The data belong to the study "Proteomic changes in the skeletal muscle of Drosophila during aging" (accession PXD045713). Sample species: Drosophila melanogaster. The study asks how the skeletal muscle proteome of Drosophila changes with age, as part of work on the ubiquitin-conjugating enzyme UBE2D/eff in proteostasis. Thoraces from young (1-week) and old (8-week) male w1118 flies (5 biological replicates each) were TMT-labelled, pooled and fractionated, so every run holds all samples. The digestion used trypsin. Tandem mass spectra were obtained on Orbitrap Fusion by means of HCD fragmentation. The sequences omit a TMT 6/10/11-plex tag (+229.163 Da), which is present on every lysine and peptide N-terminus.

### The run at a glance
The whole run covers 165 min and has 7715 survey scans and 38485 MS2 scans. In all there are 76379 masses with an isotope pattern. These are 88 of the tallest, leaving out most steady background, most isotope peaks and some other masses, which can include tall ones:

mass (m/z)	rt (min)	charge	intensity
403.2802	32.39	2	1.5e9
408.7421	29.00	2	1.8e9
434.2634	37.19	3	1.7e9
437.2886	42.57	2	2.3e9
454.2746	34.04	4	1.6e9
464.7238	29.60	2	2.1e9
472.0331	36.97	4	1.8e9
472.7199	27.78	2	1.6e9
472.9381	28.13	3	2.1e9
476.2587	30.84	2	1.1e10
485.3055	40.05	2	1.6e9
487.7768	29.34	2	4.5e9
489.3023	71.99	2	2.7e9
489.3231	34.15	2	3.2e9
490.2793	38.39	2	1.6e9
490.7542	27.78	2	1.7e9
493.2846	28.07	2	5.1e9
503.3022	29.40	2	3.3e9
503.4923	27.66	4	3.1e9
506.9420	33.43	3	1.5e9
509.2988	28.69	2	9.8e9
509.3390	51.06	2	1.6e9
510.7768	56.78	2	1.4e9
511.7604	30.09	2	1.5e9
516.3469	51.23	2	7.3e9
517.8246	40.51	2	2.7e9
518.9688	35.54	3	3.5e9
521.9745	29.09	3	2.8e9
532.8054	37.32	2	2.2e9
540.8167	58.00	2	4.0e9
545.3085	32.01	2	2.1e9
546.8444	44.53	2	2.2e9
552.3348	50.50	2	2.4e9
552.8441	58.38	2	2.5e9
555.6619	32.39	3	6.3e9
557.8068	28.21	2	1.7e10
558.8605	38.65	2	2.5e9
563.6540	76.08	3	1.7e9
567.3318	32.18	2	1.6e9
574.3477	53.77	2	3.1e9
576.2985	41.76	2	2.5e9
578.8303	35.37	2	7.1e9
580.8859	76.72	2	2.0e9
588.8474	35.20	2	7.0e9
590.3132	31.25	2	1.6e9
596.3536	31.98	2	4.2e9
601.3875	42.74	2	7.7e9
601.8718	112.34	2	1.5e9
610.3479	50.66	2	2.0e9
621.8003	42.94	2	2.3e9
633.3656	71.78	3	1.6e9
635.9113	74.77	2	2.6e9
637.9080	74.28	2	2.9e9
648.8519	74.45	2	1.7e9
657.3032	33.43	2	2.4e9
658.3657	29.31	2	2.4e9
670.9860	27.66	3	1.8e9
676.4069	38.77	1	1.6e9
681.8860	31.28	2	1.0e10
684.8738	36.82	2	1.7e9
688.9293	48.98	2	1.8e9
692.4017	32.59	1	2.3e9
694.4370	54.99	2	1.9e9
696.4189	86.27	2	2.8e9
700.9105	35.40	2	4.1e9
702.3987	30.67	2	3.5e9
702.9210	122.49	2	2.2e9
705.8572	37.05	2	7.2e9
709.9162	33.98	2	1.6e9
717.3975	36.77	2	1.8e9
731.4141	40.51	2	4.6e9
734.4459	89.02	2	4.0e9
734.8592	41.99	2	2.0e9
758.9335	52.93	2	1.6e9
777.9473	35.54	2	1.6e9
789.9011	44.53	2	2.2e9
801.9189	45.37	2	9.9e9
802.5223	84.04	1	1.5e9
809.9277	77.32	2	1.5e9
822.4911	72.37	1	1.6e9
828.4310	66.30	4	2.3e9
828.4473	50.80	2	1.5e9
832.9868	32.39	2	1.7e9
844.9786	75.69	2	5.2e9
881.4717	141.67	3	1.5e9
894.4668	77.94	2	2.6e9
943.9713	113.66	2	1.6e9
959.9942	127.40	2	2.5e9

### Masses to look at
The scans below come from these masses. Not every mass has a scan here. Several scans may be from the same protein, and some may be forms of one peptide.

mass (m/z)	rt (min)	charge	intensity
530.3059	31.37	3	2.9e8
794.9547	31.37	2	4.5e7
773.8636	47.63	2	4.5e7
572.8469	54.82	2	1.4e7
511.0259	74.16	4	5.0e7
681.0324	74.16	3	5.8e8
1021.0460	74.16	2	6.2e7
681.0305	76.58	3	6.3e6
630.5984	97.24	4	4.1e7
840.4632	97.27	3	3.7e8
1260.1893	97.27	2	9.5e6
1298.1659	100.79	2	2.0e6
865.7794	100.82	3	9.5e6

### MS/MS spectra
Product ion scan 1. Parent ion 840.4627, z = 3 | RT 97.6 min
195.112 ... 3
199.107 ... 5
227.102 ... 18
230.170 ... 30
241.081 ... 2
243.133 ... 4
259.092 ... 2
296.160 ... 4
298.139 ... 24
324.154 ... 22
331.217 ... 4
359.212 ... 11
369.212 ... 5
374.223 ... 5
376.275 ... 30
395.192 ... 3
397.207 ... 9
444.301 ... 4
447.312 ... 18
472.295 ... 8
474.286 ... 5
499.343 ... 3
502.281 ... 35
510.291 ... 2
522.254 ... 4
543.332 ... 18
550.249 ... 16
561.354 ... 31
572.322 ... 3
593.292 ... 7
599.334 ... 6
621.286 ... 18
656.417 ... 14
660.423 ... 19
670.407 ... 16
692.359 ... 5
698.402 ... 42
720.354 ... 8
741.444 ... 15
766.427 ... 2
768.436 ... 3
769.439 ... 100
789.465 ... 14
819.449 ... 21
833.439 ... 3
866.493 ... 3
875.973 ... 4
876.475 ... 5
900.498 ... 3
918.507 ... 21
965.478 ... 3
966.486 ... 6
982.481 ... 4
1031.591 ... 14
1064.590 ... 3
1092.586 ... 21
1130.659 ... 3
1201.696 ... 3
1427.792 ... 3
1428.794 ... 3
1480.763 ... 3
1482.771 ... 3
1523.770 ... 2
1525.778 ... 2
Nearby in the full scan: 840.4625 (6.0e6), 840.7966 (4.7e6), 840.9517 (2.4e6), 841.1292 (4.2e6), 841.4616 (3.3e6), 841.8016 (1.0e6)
Candidates, best first:
1) GSQPVAPPEPEAVIEEVNAK (prob. 99%)
From: Hulk, isoform F (hlk, E1JGY6)
Labelled peaks:
  376.275 y1
  447.312 y2
  561.354 y3
  660.423 y4
  789.465 y5
  918.507 y6
  1031.591 y7
  1130.659 y8
  1201.696 y9
  1427.792 y11
  875.973 y14++
  374.223 b2
  502.281 b3
  599.334 b4
  698.402 b5
  769.439 b6
  866.493 b7
  1092.586 b9
  900.498 y6-H2O
  474.286 a3
  670.407 a5
  741.444 a6
  1064.590 a9
  195.112 PP internal
  199.107 PE-CO internal
  227.102 PE internal
  241.081 EE-H2O internal
  243.133 IE internal
  259.092 EE internal
  298.139 PEA internal
  324.154 PPE internal
  395.192 APPE internal
  397.207 PEAV internal
  510.291 PEAVI internal
  550.249 PPEPE internal
  621.286 PPEPEA internal
  230.170 intact tag
  876.475 y14++ M+1
  1428.794 y11 M+1

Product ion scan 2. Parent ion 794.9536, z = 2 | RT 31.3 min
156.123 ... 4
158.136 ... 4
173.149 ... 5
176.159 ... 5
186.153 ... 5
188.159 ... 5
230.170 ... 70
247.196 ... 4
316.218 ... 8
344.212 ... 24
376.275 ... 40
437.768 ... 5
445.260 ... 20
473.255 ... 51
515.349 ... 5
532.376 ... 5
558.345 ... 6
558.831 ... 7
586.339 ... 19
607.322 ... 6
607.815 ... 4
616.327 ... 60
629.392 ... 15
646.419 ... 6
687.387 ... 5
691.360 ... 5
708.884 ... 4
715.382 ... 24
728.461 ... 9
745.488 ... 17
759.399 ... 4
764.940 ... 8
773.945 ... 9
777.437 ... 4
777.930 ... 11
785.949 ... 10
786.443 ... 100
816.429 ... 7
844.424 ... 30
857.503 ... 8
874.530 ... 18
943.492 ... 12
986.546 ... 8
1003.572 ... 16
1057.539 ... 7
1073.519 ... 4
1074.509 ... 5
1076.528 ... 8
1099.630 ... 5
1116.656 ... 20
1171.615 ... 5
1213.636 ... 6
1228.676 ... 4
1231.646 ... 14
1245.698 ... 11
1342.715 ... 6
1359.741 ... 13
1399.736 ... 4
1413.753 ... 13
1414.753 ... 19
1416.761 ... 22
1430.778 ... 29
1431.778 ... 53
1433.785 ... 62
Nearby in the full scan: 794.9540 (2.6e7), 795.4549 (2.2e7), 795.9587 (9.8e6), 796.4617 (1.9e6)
Candidates, best first:
1) NEIEEVNRK (prob. 99%)
From: Hulk, isoform F (hlk, E1JGY6)
Labelled peaks:
  376.275 y1
  532.376 y2
  646.419 y3
  745.488 y4
  874.530 y5
  437.768 y5++
  1003.572 y6
  1116.656 y7
  558.831 y7++
  1245.698 y8
  344.212 b1
  473.255 b2
  586.339 b3
  715.382 b4
  844.424 b5
  943.492 b6
  1057.539 b7
  1213.636 b8
  607.322 b8++
  515.349 y2-NH3
  629.392 y3-NH3
  728.461 y4-NH3
  857.503 y5-NH3
  986.546 y6-NH3
  1099.630 y7-NH3
  1228.676 y8-NH3
  316.218 a1
  445.260 a2
  558.345 a3
  687.387 a4
  816.429 a5
  785.949 precursor-H2O++
  786.443 precursor-NH3++
  230.170 intact tag

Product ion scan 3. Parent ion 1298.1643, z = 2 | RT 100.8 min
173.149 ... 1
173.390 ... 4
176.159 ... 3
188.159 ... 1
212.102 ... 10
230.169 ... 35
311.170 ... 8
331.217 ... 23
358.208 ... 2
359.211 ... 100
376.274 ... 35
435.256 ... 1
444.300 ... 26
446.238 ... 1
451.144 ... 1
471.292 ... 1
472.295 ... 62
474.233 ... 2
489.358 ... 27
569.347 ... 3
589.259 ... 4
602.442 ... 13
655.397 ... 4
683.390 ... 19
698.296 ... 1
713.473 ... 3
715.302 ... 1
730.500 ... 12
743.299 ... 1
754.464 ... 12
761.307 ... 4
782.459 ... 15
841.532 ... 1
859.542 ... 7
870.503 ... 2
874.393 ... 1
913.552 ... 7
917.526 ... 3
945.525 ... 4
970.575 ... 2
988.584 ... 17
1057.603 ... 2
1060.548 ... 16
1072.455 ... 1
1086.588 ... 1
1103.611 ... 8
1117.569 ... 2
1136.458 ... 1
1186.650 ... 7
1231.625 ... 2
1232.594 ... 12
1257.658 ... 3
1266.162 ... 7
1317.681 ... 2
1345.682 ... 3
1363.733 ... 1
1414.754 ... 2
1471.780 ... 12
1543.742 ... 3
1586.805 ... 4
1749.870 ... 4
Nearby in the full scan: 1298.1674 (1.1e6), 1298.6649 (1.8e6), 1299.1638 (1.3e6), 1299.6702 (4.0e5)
Candidates, best first:
1) EIPNVYDGDLM(ox)DEEQILK (prob. 99%)
From: Hulk, isoform F (hlk, E1JGY6)
Labelled peaks:
  376.274 y1
  489.358 y2
  602.442 y3
  730.500 y4
  859.542 y5
  988.584 y6
  1103.611 y7
  1363.733 y9
  359.211 b1
  472.295 b2
  569.347 b3
  683.390 b4
  782.459 b5
  945.525 b6
  1060.548 b7
  1117.569 b8
  1232.594 b9
  1345.682 b10
  713.473 y4-NH3
  841.532 y5-H2O
  970.575 y6-H2O
  1086.588 y7-NH3
  1186.650 y8-CH4SO
  1414.754 y10-CH4SO
  1471.780 y11-CH4SO
  1586.805 y12-CH4SO
  1749.870 y13-CH4SO
  1543.742 b12-CH4SO
  331.217 a1
  444.300 a2
  655.397 a4
  754.464 a5
  917.526 a6
  1317.681 a10
  1266.162 precursor-CH4SO++
  212.102 PN internal
  311.170 PNV internal
  451.144 YDGD internal
  474.233 PNVY internal
  589.259 PNVYD internal
  230.169 intact tag

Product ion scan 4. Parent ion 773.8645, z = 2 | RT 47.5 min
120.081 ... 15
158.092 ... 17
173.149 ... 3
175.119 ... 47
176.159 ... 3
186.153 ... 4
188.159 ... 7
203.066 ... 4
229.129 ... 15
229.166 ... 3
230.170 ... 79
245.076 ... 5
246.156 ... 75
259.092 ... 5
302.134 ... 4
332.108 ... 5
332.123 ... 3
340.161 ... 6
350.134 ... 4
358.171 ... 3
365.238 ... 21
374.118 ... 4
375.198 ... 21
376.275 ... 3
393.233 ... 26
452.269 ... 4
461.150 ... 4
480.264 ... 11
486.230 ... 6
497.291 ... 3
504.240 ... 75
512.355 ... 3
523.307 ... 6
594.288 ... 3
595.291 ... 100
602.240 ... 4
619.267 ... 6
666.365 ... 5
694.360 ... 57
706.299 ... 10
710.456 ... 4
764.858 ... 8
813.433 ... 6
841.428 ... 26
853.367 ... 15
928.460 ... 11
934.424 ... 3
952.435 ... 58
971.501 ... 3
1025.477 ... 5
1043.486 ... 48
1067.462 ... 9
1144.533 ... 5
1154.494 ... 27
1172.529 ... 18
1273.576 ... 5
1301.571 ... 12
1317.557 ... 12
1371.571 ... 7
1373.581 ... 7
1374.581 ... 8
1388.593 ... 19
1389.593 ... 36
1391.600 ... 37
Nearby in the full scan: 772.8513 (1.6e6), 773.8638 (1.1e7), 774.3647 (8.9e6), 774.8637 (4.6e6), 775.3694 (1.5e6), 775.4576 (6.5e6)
Candidates, best first:
1) YSDVFSDEEAR (prob. 99%)
From: Tryptophan 2,3-dioxygenase (v, P20351)
Labelled peaks:
  175.119 y1
  246.156 y2
  375.198 y3
  504.240 y4
  619.267 y5
  706.299 y6
  853.367 y7
  952.435 y8
  1067.462 y9
  1154.494 y10
  393.233 b1
  480.264 b2
  595.291 b3
  694.360 b4
  841.428 b5
  928.460 b6
  1043.486 b7
  1172.529 b8
  1301.571 b9
  158.092 y1-NH3
  229.129 y2-NH3
  358.171 y3-NH3
  486.230 y4-H2O
  602.240 y5-NH3
  934.424 y8-H2O
  1025.477 b7-H2O
  365.238 a1
  452.269 a2
  666.365 a4
  813.433 a5
  1144.533 a8
  1273.576 a9
  764.858 precursor-H2O++
  203.066 SD internal
  245.076 DE internal
  259.092 EE internal
  302.134 SDV internal
  332.108 SDE internal
  332.123 FSD-H2O internal
  350.134 FSD internal
  374.118 DEE internal
  461.150 SDEE internal
  120.081 immonium F
  230.170 intact tag

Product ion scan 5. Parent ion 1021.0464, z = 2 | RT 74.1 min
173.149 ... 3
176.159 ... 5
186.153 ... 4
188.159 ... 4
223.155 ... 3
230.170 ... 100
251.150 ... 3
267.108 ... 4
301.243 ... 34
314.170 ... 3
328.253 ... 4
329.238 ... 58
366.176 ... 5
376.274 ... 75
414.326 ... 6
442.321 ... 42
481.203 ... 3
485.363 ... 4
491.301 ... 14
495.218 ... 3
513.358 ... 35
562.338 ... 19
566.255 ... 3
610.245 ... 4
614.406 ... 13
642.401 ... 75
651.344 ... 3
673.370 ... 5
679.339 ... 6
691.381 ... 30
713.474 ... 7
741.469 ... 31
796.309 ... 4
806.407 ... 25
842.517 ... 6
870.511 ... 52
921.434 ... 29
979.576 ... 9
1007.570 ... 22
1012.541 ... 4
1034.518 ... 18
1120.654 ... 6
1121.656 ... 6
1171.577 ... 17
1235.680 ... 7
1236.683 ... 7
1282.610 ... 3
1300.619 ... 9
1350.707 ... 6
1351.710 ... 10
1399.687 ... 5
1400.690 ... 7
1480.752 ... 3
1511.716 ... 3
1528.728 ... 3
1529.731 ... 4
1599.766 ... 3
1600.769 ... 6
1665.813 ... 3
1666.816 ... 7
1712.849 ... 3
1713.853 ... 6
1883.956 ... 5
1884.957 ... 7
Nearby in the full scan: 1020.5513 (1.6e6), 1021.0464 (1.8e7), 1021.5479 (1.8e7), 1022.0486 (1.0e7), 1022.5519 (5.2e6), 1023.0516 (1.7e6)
Candidates, best first:
1) VLAEVEHIDDEADK (prob. 99%)
From: Hulk, isoform F (hlk, E1JGY6)
Labelled peaks:
  376.274 y1
  491.301 y2
  562.338 y3
  691.381 y4
  806.407 y5
  921.434 y6
  1034.518 y7
  1171.577 y8
  1300.619 y9
  1399.687 y10
  1528.728 y11
  1599.766 y12
  1712.849 y13
  329.238 b1
  442.321 b2
  513.358 b3
  642.401 b4
  741.469 b5
  870.511 b6
  1007.570 b7
  1120.654 b8
  1235.680 b9
  1350.707 b10
  1665.813 b13
  673.370 y4-H2O
  1282.610 y9-H2O
  1511.716 y11-NH3
  301.243 a1
  414.326 a2
  485.363 a3
  614.406 a4
  713.474 a5
  842.517 a6
  979.576 a7
  223.155 HI-CO internal
  251.150 HI internal
  267.108 EH internal
  314.170 LAE internal
  366.176 VEH internal
  481.203 HIDD internal
  495.218 EVEH internal
  230.170 intact tag
  1121.656 b8 M+1
  1236.683 b9 M+1
  1351.710 b10 M+1
  1400.690 y10 M+1
  1529.731 y11 M+1
  1600.769 y12 M+1
  1713.853 y13 M+1

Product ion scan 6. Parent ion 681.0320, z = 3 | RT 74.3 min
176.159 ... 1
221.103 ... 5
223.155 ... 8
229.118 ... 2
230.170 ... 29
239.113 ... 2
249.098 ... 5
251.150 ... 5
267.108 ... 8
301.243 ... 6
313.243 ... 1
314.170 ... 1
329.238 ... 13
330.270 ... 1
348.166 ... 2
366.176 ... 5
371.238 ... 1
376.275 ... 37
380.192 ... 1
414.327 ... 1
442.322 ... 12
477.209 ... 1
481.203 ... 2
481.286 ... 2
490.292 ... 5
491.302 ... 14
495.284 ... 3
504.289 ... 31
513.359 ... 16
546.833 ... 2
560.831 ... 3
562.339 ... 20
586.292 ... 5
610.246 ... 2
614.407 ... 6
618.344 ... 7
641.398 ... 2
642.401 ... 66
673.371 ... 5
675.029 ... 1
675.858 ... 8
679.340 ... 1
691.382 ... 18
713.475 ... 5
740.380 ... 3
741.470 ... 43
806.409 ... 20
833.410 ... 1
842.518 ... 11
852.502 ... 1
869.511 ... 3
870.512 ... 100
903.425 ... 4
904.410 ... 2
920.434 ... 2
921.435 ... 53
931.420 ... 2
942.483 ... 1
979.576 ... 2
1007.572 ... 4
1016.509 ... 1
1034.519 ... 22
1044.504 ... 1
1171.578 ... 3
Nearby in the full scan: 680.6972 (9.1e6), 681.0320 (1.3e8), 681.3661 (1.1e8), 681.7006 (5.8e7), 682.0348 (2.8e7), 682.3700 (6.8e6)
The same neutral mass as scan 5, at another charge and at about the same time. Recurring here: scan 5's y1, y2, y3, y4, y5, y6, y7 and y8.
Candidates, best first:
1) VLAEVEHIDDEADK (prob. 99%)
From: Hulk, isoform F (hlk, E1JGY6)
Labelled peaks:
  376.275 y1
  491.302 y2
  562.339 y3
  691.382 y4
  806.409 y5
  921.435 y6
  1034.519 y7
  1171.578 y8
  586.292 y8++
  329.238 b1
  442.322 b2
  513.359 b3
  642.401 b4
  741.470 b5
  870.512 b6
  1007.572 b7
  504.289 b7++
  560.831 b8++
  618.344 b9++
  675.858 b10++
  740.380 b11++
  833.410 b13++
  673.371 y4-H2O
  903.425 y6-H2O
  904.410 y6-NH3
  1016.509 y7-H2O
  852.502 b6-H2O
  495.284 b7-H2O++
  301.243 a1
  414.327 a2
  614.407 a4
  713.475 a5
  842.518 a6
  979.576 a7
  675.029 precursor-H2O+++
  223.155 HI-CO internal
  229.118 EV internal
  239.113 EH-CO internal
  249.098 EH-H2O internal
  251.150 HI internal
  267.108 EH internal
  314.170 LAE internal
  348.166 VEH-H2O internal
  366.176 VEH internal
  380.192 EHI internal
  481.203 HIDD internal
  230.170 intact tag

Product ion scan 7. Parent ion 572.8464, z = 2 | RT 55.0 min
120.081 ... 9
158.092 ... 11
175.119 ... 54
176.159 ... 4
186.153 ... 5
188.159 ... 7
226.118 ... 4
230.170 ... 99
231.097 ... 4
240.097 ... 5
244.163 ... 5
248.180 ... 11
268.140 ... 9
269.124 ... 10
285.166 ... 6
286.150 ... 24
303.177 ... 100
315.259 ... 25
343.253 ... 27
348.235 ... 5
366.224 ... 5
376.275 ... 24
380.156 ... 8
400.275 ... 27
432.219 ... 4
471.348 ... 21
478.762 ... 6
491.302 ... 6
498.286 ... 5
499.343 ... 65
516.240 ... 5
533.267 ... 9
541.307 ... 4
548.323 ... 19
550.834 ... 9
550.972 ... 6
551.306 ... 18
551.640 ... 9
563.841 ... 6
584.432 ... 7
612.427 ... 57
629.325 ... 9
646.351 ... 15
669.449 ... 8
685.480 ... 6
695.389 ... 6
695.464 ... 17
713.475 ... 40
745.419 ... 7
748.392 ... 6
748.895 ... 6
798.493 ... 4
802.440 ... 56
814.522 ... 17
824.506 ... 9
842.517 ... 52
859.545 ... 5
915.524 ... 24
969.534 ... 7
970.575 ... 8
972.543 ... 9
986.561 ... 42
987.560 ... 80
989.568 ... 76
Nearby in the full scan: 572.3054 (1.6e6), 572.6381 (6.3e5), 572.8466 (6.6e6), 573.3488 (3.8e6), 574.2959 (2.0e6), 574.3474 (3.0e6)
Candidates, best first:
1) LGVLTEQR (prob. 99%)
From: Tryptophan 2,3-dioxygenase (v, P20351)
Labelled peaks:
  175.119 y1
  303.177 y2
  432.219 y3
  533.267 y4
  646.351 y5
  745.419 y6
  802.440 y7
  343.253 b1
  400.275 b2
  499.343 b3
  612.427 b4
  713.475 b5
  842.517 b6
  970.575 b7
  158.092 y1-NH3
  285.166 y2-H2O
  286.150 y2-NH3
  516.240 y4-NH3
  629.325 y5-NH3
  695.464 b5-H2O
  824.506 b6-H2O
  315.259 a1
  471.348 a3
  584.432 a4
  685.480 a5
  814.522 a6
  563.841 precursor-H2O++
  231.097 TE internal
  230.170 intact tag

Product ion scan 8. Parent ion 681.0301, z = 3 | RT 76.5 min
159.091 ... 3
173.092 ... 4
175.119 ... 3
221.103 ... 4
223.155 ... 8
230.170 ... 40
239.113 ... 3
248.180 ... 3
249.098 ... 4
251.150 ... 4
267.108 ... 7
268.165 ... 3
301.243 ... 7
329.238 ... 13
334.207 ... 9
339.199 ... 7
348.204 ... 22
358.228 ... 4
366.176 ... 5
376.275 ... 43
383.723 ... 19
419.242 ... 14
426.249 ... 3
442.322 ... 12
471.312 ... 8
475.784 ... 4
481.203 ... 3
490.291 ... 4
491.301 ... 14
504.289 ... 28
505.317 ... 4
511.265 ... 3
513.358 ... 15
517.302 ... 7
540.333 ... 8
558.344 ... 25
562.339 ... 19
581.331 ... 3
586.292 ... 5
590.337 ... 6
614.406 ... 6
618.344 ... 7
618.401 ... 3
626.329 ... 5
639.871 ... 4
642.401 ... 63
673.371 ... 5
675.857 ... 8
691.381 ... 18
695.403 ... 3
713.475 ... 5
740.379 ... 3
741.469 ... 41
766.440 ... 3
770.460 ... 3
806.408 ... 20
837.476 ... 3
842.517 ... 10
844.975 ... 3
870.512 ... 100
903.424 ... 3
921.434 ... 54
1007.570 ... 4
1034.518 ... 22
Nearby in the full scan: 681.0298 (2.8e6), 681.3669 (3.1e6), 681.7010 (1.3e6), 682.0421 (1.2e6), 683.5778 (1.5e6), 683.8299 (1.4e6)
The same precursor as scan 6, but 2 min later. Recurring here: scan 6's y1, y2, y3, y4, y5, y6, y7 and y8++.
Candidates, best first:
1) VLAEVEHIDDEADK (prob. 99%)
From: Hulk, isoform F (hlk, E1JGY6)
Labelled peaks:
  376.275 y1
  491.301 y2
  562.339 y3
  691.381 y4
  806.408 y5
  921.434 y6
  1034.518 y7
  586.292 y8++
  329.238 b1
  442.322 b2
  513.358 b3
  642.401 b4
  741.469 b5
  870.512 b6
  1007.570 b7
  504.289 b7++
  618.344 b9++
  675.857 b10++
  740.379 b11++
  673.371 y4-H2O
  903.424 y6-H2O
  301.243 a1
  614.406 a4
  713.475 a5
  842.517 a6
  223.155 HI-CO internal
  239.113 EH-CO internal
  249.098 EH-H2O internal
  251.150 HI internal
  267.108 EH internal
  366.176 VEH internal
  481.203 HIDD internal
  230.170 intact tag

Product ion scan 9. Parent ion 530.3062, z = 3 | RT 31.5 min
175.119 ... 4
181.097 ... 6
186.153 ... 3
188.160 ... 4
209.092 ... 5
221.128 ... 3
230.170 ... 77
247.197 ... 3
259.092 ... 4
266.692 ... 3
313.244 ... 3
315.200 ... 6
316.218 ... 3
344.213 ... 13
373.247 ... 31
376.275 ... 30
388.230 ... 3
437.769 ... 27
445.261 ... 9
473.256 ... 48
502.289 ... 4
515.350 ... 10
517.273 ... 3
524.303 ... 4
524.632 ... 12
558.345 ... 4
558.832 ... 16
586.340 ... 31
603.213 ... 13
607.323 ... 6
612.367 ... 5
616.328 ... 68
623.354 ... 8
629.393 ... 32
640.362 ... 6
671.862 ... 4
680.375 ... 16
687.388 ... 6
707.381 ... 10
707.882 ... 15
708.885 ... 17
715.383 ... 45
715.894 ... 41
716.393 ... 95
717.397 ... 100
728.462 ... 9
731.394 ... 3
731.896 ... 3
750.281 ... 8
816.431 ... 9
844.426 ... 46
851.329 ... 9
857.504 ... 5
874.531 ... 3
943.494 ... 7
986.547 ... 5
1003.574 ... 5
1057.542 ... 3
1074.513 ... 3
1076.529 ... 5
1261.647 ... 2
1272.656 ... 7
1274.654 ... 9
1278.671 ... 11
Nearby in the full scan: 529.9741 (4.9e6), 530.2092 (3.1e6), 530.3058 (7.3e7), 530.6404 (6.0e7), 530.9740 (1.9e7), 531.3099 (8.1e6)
Same neutral mass as scan 2, in a different charge state and at about the same time. The peaks in common include scan 2's b6, b7, b8++, y1, y5, y5++, y6 and y7++.
Candidates, best first:
1) NEIEEVNRK (prob. 99%)
From: Hulk, isoform F (hlk, E1JGY6)
Labelled peaks:
  376.275 y1
  266.692 y2++
  373.247 y4++
  874.531 y5
  437.769 y5++
  1003.574 y6
  502.289 y6++
  558.832 y7++
  623.354 y8++
  344.213 b1
  473.256 b2
  586.340 b3
  715.383 b4
  844.426 b5
  943.494 b6
  1057.542 b7
  607.323 b8++
  515.350 y2-NH3
  629.393 y3-NH3
  315.200 y3-NH3++
  728.462 y4-NH3
  857.504 y5-NH3
  986.547 y6-NH3
  316.218 a1
  445.261 a2
  558.345 a3
  687.388 a4
  816.431 a5
  524.303 precursor-H2O+++
  524.632 precursor-NH3+++
  259.092 EE internal
  230.170 intact tag

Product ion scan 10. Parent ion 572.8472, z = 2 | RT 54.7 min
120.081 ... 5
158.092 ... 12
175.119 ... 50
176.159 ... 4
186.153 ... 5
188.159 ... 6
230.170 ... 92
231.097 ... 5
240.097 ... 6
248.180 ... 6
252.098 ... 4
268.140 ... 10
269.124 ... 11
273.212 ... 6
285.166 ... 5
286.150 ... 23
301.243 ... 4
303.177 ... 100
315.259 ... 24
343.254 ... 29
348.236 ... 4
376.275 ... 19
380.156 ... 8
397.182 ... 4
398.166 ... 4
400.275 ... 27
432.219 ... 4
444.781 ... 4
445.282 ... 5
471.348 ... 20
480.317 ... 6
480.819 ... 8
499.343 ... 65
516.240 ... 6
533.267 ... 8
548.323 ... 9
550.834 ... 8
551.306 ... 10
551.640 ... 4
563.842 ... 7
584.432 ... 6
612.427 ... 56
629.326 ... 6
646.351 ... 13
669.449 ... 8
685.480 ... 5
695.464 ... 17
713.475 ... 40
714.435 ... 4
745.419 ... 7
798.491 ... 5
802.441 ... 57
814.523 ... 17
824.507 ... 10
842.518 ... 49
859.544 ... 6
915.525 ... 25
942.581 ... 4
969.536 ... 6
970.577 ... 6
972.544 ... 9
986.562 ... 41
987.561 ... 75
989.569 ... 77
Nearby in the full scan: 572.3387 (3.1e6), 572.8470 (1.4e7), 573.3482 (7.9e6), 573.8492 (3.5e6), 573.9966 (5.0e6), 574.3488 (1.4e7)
The same precursor as scan 7 and at about the same time. The peaks in common include scan 7's b7, y1, y2, y3, y4, y5, y6 and y7.
Candidates, best first:
1) LGVLTEQR (prob. 99%)
From: Tryptophan 2,3-dioxygenase (v, P20351)
Labelled peaks:
  175.119 y1
  303.177 y2
  432.219 y3
  533.267 y4
  646.351 y5
  745.419 y6
  802.441 y7
  343.254 b1
  400.275 b2
  499.343 b3
  612.427 b4
  713.475 b5
  842.518 b6
  970.577 b7
  158.092 y1-NH3
  285.166 y2-H2O
  286.150 y2-NH3
  516.240 y4-NH3
  629.326 y5-NH3
  695.464 b5-H2O
  824.507 b6-H2O
  315.259 a1
  471.348 a3
  584.432 a4
  685.480 a5
  814.523 a6
  942.581 a7
  563.842 precursor-H2O++
  231.097 TE internal
  230.170 intact tag

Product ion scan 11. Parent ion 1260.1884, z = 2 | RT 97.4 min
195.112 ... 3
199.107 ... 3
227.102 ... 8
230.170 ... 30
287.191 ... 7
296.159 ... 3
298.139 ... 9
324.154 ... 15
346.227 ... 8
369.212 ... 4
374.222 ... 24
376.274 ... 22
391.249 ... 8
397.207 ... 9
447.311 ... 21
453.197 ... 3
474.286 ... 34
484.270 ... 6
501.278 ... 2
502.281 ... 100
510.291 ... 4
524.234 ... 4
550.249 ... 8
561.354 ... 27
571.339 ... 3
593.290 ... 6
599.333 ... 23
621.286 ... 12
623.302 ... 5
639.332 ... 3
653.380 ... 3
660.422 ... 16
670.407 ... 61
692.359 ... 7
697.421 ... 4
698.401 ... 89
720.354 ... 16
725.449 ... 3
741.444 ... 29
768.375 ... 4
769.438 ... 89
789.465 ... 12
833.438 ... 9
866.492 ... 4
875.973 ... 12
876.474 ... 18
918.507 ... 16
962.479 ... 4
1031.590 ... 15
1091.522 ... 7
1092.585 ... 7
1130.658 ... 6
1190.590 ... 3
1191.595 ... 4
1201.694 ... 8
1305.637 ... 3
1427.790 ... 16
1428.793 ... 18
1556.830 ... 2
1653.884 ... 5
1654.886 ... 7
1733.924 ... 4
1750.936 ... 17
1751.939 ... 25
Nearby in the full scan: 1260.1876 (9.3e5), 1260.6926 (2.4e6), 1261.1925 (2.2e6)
Same neutral mass as scan 1, in a different charge state and at about the same time. The peaks in common include that scan's y4, y5, y6, y7, y8, y9, y11 and y14++.
Candidates, best first:
1) GSQPVAPPEPEAVIEEVNAK (prob. 99%)
From: Hulk, isoform F (hlk, E1JGY6)
Labelled peaks:
  376.274 y1
  447.311 y2
  561.354 y3
  660.422 y4
  789.465 y5
  918.507 y6
  1031.590 y7
  1130.658 y8
  1201.694 y9
  1427.790 y11
  1556.830 y12
  1653.884 y13
  1750.936 y14
  875.973 y14++
  287.191 b1
  374.222 b2
  502.281 b3
  599.333 b4
  698.401 b5
  769.438 b6
  866.492 b7
  1092.585 b9
  1733.924 y14-NH3
  484.270 b3-H2O
  346.227 a2
  474.286 a3
  571.339 a4
  670.407 a5
  741.444 a6
  195.112 PP internal
  199.107 PE-CO internal
  227.102 PE internal
  298.139 PEA internal
  324.154 PPE internal
  397.207 PEAV internal
  453.197 PEPE internal
  510.291 PEAVI internal
  524.234 PEPEA internal
  550.249 PPEPE internal
  621.286 PPEPEA internal
  623.302 PEPEAV internal
  639.332 PEAVIE internal
  230.170 intact tag
  876.474 y14++ M+1
  1428.793 y11 M+1
  1654.886 y13 M+1
  1751.939 y14 M+1

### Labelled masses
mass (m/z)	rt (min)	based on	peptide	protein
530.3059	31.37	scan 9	NEIEEVNRK	hlk
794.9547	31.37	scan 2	NEIEEVNRK	hlk
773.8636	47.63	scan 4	YSDVFSDEEAR	v
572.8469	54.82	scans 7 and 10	LGVLTEQR	v
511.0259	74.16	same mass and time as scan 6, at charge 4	VLAEVEHIDDEADK	hlk
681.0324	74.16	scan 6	VLAEVEHIDDEADK	hlk
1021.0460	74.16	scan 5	VLAEVEHIDDEADK	hlk
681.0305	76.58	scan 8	VLAEVEHIDDEADK	hlk
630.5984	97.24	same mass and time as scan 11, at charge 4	GSQPVAPPEPEAVIEEVNAK	hlk
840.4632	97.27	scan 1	GSQPVAPPEPEAVIEEVNAK	hlk
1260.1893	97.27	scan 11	GSQPVAPPEPEAVIEEVNAK	hlk
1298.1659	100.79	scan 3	EIPNVYDGDLM(ox)DEEQILK	hlk
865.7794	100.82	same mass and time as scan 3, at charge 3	EIPNVYDGDLM(ox)DEEQILK	hlk

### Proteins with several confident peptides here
- Scans 1, 2, 3, 5, 6, 8, 9 and 11: 4 peptides of Hulk, isoform F (hlk, E1JGY6). These scans cover residues 36-55, 355-372, 1161-1174 and 1639-1647 of its 1786 residues.
- Scans 4, 7 and 10: 2 peptides of Tryptophan 2,3-dioxygenase (v, P20351). These scans cover residues 149-156 and 163-173 of its 379 residues.